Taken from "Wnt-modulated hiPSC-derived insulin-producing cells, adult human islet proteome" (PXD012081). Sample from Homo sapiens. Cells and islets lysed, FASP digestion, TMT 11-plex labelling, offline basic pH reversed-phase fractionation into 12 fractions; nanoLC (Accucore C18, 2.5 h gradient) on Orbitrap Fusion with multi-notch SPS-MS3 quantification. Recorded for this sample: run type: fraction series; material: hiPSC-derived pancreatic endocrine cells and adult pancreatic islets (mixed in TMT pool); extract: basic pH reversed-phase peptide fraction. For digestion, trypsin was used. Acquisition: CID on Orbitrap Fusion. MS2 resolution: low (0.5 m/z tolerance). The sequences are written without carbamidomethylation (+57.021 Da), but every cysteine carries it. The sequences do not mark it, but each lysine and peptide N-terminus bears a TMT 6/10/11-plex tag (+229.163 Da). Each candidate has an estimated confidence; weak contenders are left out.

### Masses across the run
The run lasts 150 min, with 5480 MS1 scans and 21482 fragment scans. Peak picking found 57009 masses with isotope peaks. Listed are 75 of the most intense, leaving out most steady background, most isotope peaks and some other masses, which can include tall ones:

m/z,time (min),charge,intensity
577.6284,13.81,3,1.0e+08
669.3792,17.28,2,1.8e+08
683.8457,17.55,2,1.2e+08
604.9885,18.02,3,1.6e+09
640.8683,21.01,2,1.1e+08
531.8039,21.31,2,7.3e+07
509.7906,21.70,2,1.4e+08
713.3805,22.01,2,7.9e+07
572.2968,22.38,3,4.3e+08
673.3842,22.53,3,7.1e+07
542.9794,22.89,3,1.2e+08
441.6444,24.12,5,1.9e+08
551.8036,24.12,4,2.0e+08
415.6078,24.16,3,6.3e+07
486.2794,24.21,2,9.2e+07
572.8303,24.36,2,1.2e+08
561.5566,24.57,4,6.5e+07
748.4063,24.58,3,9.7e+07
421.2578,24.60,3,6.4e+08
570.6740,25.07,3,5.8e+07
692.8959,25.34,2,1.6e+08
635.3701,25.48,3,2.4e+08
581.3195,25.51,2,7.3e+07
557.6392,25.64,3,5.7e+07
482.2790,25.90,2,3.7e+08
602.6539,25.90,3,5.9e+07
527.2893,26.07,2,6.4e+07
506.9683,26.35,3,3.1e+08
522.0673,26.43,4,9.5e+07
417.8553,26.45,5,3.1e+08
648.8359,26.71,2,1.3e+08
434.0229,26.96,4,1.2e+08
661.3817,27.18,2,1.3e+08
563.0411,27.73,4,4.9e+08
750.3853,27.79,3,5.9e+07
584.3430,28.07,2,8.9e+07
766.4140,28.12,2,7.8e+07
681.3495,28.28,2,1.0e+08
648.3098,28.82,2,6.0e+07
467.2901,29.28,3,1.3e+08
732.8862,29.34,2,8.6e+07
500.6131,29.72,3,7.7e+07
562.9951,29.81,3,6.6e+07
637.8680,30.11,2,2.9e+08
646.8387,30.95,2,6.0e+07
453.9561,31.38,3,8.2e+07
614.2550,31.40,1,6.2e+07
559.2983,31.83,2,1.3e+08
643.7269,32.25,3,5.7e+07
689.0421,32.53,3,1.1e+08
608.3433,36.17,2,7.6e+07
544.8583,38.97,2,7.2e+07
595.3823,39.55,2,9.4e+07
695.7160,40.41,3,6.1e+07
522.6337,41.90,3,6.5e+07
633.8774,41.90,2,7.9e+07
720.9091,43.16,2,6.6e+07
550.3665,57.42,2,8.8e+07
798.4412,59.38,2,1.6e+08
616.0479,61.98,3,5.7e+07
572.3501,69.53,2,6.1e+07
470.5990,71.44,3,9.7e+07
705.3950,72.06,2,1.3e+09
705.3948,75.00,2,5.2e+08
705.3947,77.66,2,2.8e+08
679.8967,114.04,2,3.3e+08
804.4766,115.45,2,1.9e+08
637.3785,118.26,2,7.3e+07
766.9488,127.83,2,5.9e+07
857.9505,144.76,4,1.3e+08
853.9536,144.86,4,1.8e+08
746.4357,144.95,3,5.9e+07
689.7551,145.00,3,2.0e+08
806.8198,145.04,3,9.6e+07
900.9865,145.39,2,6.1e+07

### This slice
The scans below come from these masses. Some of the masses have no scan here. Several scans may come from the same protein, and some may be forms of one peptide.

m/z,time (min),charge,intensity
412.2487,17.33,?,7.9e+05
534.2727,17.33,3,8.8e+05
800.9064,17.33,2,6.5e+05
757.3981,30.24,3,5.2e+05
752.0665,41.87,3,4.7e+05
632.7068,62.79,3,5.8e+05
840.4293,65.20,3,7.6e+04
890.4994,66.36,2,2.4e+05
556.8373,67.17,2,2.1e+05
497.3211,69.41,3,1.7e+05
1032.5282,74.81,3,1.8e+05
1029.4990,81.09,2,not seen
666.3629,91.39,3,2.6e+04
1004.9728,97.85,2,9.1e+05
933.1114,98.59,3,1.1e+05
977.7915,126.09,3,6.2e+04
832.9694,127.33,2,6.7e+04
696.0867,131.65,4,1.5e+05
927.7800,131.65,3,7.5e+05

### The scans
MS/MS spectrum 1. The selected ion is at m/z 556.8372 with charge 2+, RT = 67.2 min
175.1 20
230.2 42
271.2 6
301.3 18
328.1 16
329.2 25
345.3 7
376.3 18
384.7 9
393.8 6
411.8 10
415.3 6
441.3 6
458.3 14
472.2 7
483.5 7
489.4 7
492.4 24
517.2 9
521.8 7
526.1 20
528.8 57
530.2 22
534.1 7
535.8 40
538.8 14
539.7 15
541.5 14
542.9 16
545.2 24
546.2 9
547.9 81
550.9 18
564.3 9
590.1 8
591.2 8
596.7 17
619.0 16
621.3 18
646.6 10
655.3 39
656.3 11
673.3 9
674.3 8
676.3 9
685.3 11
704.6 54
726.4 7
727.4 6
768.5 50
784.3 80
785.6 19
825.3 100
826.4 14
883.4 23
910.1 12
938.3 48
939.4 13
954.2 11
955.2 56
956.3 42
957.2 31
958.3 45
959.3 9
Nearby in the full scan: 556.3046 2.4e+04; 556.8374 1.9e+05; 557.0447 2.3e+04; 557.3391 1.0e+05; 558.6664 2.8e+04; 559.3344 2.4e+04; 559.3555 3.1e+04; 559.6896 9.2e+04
Peptide: VYYLGIR - 99%
From: Hephaestin (HEPH, Q9BQS7)
Annotated peaks:
- y1, 175.1
- y2-NH3, 271.2
- a1, 301.3
- y3-NH3, 328.1
- b1, 329.2
- y3, 345.3
- y4-NH3, 441.3
- y4, 458.3
- b2, 492.4
- prec-H2O^2, 547.9
- y5, 621.3
- b3, 655.3
- b3 13C, 656.3
- b4, 768.5
- y6, 784.3
- b5, 825.3
- b5 13C, 826.4
- b6, 938.3
- b6 13C, 939.4

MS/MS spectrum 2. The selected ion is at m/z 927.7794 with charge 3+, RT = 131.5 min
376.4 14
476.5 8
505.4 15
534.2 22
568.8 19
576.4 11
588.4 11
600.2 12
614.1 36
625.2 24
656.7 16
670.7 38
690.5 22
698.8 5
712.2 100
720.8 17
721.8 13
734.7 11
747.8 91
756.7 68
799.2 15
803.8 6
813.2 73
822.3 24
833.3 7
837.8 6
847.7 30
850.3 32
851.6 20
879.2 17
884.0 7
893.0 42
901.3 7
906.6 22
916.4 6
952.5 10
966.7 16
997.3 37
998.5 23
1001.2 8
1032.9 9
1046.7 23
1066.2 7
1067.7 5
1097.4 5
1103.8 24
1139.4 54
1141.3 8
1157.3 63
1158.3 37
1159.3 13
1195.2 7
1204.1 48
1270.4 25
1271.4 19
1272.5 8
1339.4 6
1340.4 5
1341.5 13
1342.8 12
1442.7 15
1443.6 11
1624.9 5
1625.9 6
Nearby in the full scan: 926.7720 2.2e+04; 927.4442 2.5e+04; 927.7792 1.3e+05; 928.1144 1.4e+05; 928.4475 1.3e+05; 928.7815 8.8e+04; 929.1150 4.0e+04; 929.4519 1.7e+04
Peptide: INMPHEDCITALCFCNAEK - 99%
From: WD repeat-containing protein 75 (WDR75, Q8IWA0)
Annotated peaks:
- b6^2, 476.5
- y3, 576.4
- b8^2, 614.1
- b9^2, 670.7
- y4, 690.5
- b10^2, 720.8
- b11^2, 756.7
- b12-H2O^2, 803.8
- b12^2, 813.2
- b5, 822.3
- y5-NH3, 833.3
- y5, 850.3
- b13-H2O^2, 884.0
- b13^2, 893.0
- y13^2, 916.4
- b14^2, 966.7
- y6, 997.3
- b15^2, 1046.7
- b7, 1066.2
- y16^2, 1097.4
- b16^2, 1103.8
- b17^2, 1139.4
- y7, 1157.3
- y7 13C, 1158.3
- y8, 1270.4
- y8 13C, 1271.4
- b9, 1339.4
- b9 13C, 1340.4
- y9, 1341.5
- y10, 1442.7
- y10 13C, 1443.6

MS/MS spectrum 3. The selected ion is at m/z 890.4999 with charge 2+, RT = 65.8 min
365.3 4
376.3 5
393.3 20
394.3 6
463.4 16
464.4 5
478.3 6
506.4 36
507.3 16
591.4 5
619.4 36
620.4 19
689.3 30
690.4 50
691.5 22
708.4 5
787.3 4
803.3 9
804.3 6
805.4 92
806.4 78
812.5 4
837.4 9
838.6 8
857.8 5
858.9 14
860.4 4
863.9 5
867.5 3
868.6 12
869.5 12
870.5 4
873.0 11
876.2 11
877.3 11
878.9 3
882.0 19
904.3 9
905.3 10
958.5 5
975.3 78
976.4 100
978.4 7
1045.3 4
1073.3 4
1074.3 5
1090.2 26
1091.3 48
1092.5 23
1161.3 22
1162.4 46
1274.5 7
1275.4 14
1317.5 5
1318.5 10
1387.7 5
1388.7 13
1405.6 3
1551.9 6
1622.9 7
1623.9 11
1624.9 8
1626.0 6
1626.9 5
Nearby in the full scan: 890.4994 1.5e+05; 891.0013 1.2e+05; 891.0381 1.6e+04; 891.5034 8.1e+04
Peptide: unidentified

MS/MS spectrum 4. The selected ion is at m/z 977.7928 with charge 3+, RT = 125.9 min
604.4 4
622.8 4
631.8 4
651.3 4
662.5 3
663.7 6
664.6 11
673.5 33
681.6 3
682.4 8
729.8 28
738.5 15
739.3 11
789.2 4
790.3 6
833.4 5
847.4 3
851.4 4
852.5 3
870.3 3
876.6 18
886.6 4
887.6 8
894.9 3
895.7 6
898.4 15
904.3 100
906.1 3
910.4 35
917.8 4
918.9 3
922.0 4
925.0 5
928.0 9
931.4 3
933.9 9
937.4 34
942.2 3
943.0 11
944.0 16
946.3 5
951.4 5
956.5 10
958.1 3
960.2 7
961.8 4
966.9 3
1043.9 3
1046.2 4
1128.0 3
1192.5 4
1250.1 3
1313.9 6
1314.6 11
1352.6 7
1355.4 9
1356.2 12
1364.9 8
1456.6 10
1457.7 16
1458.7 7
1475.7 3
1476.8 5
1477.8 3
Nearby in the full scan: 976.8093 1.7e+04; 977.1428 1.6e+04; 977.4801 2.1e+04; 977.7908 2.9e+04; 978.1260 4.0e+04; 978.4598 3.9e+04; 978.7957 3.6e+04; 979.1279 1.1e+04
Peptide: FHFQGPCGTTLPEALACHENETVS - 99%
From: NAD-dependent protein deacylase sirtuin-5, mitochondrial (SIRT5, Q9NXA8)
Annotated peaks:
- b11^2, 738.5
- b23^3, 943.0
- y13, 1456.6
- b11-H2O, 1457.7
- b11, 1475.7

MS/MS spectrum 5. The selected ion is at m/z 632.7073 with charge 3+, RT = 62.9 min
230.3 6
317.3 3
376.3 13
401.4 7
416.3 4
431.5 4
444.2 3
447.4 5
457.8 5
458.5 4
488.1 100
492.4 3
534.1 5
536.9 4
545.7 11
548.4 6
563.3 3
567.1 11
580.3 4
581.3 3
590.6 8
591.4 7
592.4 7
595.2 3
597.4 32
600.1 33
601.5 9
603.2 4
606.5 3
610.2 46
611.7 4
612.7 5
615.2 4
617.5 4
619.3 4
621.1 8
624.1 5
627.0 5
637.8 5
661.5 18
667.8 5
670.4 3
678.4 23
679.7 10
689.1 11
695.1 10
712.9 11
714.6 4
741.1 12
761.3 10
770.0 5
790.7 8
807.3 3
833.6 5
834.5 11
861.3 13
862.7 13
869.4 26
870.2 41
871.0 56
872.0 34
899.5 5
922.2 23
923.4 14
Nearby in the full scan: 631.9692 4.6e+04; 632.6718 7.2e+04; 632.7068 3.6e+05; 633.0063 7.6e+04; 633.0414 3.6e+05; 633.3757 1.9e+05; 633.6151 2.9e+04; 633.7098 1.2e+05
Peptide: SVFDEDLQKK - 99%
From: Protein phosphatase 1 regulatory subunit 21 (PPP1R21, Q6ZMI0)
Annotated peaks:
- b1, 317.3
- y1, 376.3
- b2, 416.3
- y5^2, 545.7
- b3, 563.3
- y6^2, 610.2
- b4, 678.4
- y8^2, 741.1
- b9^2, 761.3
- y9^2, 790.7
- b5, 807.3
- y3, 861.3
- b6, 922.2
- b6 13C, 923.4

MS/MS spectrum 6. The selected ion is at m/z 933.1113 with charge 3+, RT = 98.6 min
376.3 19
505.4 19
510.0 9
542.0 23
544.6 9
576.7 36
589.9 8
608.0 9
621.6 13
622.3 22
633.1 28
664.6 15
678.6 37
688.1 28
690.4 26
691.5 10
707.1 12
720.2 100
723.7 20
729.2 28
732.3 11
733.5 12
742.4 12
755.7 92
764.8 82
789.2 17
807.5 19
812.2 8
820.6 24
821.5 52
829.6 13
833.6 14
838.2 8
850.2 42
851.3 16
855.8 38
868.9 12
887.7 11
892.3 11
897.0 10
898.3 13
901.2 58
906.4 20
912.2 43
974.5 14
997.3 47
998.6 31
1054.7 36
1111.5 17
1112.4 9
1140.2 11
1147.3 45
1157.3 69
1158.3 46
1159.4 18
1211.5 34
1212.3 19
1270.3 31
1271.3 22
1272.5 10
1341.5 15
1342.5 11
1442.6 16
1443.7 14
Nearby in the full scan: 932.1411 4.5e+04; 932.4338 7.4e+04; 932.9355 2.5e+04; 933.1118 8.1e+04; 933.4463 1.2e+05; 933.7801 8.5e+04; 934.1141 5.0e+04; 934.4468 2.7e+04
Relative to scan 2, the neutral mass is about 16.00 Da heavier. Shared peaks include scan 2's y4, y5, y6, y7, y8, y9 and y10. Moved by the same mass, divided by the ion's charge: scan 2's b5 to 838.2, b9^2 to 678.6, b10^2 to 729.2, b11^2 to 764.8, b13^2 to 901.2.
Peptide: INM[+15.9949]PHEDCITALCFCNAEK - 99%
From: WD repeat-containing protein 75 (WDR75, Q8IWA0)
Annotated peaks:
- y1, 376.3
- b8^2, 621.6
- b9^2, 678.6
- y4, 690.4
- y4 13C, 691.5
- b10^2, 729.2
- b11^2, 764.8
- b12^2, 820.6
- b5, 838.2
- y5, 850.2
- y5 13C, 851.3
- b13^2, 901.2
- b14^2, 974.5
- y6, 997.3
- b15^2, 1054.7
- b16^2, 1111.5
- b17^2, 1147.3
- y7, 1157.3
- y7 13C, 1158.3
- b18^2, 1211.5
- y8, 1270.3
- y8 13C, 1271.3
- y9, 1341.5
- y9 13C, 1342.5
- y10, 1442.6
- y10 13C, 1443.7

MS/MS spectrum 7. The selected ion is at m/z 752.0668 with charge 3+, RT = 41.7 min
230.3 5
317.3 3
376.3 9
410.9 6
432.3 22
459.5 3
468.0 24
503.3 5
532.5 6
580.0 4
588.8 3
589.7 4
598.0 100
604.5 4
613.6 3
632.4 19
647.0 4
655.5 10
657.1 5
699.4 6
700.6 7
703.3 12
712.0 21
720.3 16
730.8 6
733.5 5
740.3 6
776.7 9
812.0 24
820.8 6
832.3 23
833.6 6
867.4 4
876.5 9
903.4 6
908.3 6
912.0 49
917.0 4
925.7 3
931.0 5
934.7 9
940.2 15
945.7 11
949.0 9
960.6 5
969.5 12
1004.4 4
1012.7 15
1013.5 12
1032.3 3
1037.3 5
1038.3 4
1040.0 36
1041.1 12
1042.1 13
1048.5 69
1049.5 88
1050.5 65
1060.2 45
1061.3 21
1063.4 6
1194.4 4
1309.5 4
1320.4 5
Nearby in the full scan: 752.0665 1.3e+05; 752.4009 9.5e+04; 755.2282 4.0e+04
Peptide: SDAEAEIDMENSKK - 99%
From: Talin-2 (TLN2, Q9Y4G6)
Annotated peaks:
- b1, 317.3
- y1, 376.3
- y3^2, 410.9
- b2, 432.3
- y4^2, 468.0
- b3, 503.3
- y5^2, 532.5
- y6^2, 598.0
- b4, 632.4
- y7^2, 655.5
- y8^2, 712.0
- y2, 733.5
- y9^2, 776.7
- y10^2, 812.0
- b6, 832.3
- y11^2, 876.5
- y12^2, 912.0
- b13-H2O^2, 931.0
- y4, 934.7
- b13^2, 940.2
- b7, 945.7
- y13-H2O^2, 960.6
- y13^2, 969.5

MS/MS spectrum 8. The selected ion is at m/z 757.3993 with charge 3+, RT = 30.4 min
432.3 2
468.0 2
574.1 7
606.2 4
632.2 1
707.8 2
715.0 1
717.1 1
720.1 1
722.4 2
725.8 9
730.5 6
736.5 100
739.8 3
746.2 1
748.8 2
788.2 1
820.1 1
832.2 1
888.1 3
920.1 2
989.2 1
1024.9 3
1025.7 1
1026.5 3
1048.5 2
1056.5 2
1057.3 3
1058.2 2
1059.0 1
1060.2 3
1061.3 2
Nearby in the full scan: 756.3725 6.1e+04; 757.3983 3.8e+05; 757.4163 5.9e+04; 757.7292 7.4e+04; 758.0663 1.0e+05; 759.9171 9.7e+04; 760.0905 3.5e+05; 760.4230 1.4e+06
Peptide: SDAEAEIDM[+15.9949]ENSKK - 90%
From: Talin-2 (TLN2, Q9Y4G6)
Annotated peaks:
- y6^2, 606.2
- b11^2, 725.8
- y12^2, 920.1

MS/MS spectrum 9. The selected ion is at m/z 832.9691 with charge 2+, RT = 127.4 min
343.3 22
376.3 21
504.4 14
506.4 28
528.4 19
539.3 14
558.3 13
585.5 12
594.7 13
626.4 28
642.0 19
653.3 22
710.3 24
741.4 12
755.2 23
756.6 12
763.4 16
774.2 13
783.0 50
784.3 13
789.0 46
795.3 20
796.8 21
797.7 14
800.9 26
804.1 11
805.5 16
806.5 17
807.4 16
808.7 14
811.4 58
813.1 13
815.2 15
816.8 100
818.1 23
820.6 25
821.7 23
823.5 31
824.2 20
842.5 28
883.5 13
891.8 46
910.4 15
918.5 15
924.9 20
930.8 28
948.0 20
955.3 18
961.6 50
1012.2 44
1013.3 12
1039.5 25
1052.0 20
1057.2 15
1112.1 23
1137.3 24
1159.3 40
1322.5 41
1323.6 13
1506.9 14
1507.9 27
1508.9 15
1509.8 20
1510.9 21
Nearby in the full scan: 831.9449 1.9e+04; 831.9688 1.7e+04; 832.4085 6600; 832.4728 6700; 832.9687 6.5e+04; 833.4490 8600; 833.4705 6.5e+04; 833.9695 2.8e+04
Peptide: LYFGLSEYSK - 99%
From: GREB1-like protein (GREB1L, Q9C091)
Annotated peaks:
- b1, 343.3
- y1, 376.3
- b2, 506.4
- y3, 626.4
- b3, 653.3
- b4, 710.3
- y4, 755.2
- b5-H2O, 805.5
- b5, 823.5
- y5, 842.5
- b6, 910.4
- y6, 955.3
- y7, 1012.2
- y7 13C, 1013.3
- b7, 1039.5
- y8, 1159.3
- y9, 1322.5
- y9 13C, 1323.6

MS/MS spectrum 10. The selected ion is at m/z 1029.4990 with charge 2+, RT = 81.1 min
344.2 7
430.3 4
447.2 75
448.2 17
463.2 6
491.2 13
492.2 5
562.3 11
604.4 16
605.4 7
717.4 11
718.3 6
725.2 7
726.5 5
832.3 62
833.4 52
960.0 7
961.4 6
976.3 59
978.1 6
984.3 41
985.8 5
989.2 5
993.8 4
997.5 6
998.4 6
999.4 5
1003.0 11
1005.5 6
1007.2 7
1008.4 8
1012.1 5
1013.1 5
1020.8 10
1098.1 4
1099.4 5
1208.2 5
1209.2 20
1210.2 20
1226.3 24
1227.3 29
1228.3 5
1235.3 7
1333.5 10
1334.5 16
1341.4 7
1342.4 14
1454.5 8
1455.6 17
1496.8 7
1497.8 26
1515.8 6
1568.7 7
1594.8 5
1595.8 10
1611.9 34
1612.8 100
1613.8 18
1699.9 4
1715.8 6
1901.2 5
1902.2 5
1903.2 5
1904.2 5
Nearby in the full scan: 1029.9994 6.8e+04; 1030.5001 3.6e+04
Peptide: NFILDQCNVYN[+0.9840]SGQR - 98%
From: Heterogeneous nuclear ribonucleoprotein U-like protein 2 (HNRNPUL2, Q1KMD3)
Annotated peaks:
- b1, 344.2
- y4-NH3, 430.3
- y4, 447.2
- y4 13C, 448.2
- a2, 463.2
- b2, 491.2
- b2 13C, 492.2
- y5, 562.3
- b3, 604.4
- b3 13C, 605.4
- b4, 717.4
- b4 13C, 718.3
- y6, 725.2
- b5, 832.3
- y10, 1226.3
- b9, 1333.5
- y11, 1341.4
- y12, 1454.5
- b10, 1496.8
- b11-NH3, 1594.8
- b11, 1611.9

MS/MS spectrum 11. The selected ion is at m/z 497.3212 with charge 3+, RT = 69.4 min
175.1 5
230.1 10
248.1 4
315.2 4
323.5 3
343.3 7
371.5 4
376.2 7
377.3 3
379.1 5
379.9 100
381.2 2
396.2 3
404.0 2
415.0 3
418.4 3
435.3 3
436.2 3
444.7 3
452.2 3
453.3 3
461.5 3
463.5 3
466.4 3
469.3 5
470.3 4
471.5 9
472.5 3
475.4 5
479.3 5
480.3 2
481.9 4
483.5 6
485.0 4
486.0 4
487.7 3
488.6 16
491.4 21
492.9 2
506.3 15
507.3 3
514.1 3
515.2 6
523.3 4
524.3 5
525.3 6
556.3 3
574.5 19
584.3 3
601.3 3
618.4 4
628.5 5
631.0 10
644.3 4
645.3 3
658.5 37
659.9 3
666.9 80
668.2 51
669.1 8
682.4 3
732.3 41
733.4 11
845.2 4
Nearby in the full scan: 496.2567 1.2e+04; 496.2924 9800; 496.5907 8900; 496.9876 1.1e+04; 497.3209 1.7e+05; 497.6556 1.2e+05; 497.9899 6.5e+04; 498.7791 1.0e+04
Peptide: IYPELLKR - 98%
From: Dynein axonemal assembly factor 5 (DNAAF5, Q86Y56)
Annotated peaks:
- y1, 175.1
- a1, 315.2
- b1, 343.3
- y4^2, 379.9
- prec-H2O^3, 491.4
- b2, 506.3
- b2 13C, 507.3
- y7^2, 574.5
- b7^2, 658.5
- b4, 732.3
- b4 13C, 733.4

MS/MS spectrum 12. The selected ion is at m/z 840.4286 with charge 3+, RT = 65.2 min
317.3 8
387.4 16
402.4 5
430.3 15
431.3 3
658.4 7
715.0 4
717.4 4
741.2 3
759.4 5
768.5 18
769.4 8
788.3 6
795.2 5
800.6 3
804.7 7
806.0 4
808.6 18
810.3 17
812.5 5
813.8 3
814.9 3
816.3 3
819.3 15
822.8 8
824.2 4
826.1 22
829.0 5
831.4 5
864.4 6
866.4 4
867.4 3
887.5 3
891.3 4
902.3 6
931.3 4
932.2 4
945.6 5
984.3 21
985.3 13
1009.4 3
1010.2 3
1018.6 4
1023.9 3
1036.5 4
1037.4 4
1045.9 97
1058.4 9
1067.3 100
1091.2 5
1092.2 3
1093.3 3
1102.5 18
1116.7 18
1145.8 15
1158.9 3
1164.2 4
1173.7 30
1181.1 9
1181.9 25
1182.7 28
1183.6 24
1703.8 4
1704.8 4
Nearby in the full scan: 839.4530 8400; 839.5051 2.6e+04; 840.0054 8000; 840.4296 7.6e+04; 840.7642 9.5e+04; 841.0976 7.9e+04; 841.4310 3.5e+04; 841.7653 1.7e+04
Peptide: SLPMTCTACQRPVASQDVLR - 99%
From: RING finger protein 37 (UBOX5, O94941)
Annotated peaks:
- b1, 317.3
- y3, 387.4
- a2, 402.4
- b2, 430.3
- b2 13C, 431.3
- b4, 658.4
- y12^2, 715.0
- y6, 717.4
- b5, 759.4
- b11^2, 768.5
- b13^2, 866.4
- y8, 887.5
- b14^2, 902.3
- b15^2, 945.6
- y18^2, 1045.9
- b17-H2O^2 or b17-NH3^2, 1058.4
- b17^2, 1067.3
- y19^2, 1102.5
- b18^2, 1116.7
- b19-H2O^2, 1164.2

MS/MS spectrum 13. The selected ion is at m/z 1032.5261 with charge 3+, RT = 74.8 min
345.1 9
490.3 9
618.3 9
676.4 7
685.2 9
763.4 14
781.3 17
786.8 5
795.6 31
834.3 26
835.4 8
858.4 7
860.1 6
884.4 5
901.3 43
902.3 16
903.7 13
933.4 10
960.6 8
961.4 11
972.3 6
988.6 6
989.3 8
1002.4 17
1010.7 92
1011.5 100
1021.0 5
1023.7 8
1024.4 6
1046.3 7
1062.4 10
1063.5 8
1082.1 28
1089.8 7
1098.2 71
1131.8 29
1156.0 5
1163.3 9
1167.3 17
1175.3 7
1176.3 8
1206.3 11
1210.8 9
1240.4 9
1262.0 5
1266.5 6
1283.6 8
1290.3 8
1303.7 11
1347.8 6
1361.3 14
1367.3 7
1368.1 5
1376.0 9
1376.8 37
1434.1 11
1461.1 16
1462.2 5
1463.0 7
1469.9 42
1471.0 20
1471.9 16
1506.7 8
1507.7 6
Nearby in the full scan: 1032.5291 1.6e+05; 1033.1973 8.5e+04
Peptide: DGPGETDAFGNSEGKELVASGENK - 99%
From: Isoform 3 of Glutaminase kidney isoform, mitochondrial (GLS, O94925-3) (or a close relative)
Annotated peaks:
- b1, 345.1
- y2, 490.3
- y4, 676.4
- b5, 685.2
- y5, 763.4
- y11^2, 795.6
- y6, 834.3
- y6 13C, 835.4
- y12^2, 860.1
- b7, 901.3
- b7 13C, 902.3
- y13^2, 903.7
- y7, 933.4
- y14^2, 960.6
- b15^2, 961.4
- b8, 972.3
- y15^2, 989.3
- y8, 1046.3
- y16^2, 1062.4
- b17^2, 1082.1
- y17^2, 1098.2
- b18^2, 1131.8
- y18^2, 1156.0
- b19^2, 1167.3
- b10, 1176.3
- y19^2, 1206.3
- b20^2, 1210.8
- b22^2, 1303.7
- y22^2, 1347.8
- y23-H2O^2, 1367.3
- y23^2, 1376.0
- b13, 1506.7
- b13 13C, 1507.7

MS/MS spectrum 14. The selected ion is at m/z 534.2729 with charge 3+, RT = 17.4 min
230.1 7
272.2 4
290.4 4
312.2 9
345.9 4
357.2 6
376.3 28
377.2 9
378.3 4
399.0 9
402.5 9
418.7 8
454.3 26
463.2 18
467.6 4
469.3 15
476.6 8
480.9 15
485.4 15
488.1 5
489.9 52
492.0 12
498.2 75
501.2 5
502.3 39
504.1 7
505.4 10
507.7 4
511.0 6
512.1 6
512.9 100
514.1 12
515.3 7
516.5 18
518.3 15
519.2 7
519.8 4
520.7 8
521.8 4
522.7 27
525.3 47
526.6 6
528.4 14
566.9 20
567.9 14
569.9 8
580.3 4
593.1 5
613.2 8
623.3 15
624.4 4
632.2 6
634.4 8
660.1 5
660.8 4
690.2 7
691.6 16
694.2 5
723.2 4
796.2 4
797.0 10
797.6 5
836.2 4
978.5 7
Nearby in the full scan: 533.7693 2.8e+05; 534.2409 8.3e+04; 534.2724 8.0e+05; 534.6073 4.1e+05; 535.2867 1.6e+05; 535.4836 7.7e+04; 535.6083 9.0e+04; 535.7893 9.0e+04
Peptide: EGQYEAACSK - 90%
From: Intraflagellar transport protein 70B (IFT70B, Q8N4P2) (or a close relative)
Annotated peaks:
- y3^2, 312.2
- y1, 376.3
- y1 13C, 377.2
- b5^2, 418.7
- b6^2, 454.3
- y2, 463.2
- b7-H2O^2, 480.9
- b7^2, 489.9
- prec-H2O^3, 528.4
- b8^2, 569.9
- y3, 623.3
- y3 13C, 624.4
- y4, 694.2
- b7, 978.5

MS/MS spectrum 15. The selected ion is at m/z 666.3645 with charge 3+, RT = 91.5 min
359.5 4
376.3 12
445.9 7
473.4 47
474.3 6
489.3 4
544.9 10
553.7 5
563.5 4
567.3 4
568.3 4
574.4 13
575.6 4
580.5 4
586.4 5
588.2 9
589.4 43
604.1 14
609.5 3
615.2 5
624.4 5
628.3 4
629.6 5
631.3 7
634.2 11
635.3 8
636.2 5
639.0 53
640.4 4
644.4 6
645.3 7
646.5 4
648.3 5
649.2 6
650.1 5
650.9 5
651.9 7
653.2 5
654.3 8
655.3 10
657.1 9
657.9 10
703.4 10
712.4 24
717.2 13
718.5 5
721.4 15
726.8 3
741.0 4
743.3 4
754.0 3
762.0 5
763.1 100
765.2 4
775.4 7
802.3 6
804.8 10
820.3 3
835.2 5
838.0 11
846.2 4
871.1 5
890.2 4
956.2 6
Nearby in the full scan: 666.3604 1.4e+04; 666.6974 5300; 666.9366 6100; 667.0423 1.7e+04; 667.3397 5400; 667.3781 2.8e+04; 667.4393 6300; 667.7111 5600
Peptide: ASCSALASEAVFTPK - 99%
From: Isoform 3 of Ligand-dependent corepressor (LCOR, Q96JN0-3)
Annotated peaks:
- y1, 376.3
- y2, 473.4
- y2 13C, 474.3
- b9-H2O^2, 544.9
- y3, 574.4
- b10^2, 589.4
- b11^2, 639.0
- y4-H2O or b12-H2O^2, 703.4
- b12^2, 712.4
- y4, 721.4
- b13^2, 763.1

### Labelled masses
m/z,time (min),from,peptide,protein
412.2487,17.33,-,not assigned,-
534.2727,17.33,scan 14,EGQYEAACSK,IFT70B (or a close relative)
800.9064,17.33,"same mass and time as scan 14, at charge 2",EGQYEAACSK,IFT70B (or a close relative)
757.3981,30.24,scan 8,SDAEAEIDM[+15.9949]ENSKK,TLN2
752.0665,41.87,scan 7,SDAEAEIDMENSKK,TLN2
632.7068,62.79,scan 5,SVFDEDLQKK,PPP1R21
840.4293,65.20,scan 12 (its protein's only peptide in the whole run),SLPMTCTACQRPVASQDVLR,UBOX5 (rests on one peptide)
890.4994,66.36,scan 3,not assigned,-
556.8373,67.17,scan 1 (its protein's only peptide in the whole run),VYYLGIR,HEPH (rests on one peptide)
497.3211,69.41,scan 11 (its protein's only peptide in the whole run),IYPELLKR,DNAAF5 (rests on one peptide)
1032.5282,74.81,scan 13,DGPGETDAFGNSEGKELVASGENK,GLS (or a close relative)
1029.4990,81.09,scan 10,NFILDQCNVYN[+0.9840]SGQR,HNRNPUL2
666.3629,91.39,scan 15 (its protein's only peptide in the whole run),ASCSALASEAVFTPK,LCOR (rests on one peptide)
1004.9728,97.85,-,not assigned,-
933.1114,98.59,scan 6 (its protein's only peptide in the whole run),INM[+15.9949]PHEDCITALCFCNAEK,WDR75 (rests on one peptide)
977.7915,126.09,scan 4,FHFQGPCGTTLPEALACHENETVS,SIRT5
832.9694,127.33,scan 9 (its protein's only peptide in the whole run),LYFGLSEYSK,GREB1L (rests on one peptide)
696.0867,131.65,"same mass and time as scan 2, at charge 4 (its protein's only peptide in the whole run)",INMPHEDCITALCFCNAEK,WDR75 (rests on one peptide)
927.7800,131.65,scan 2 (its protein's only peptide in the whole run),INMPHEDCITALCFCNAEK,WDR75 (rests on one peptide)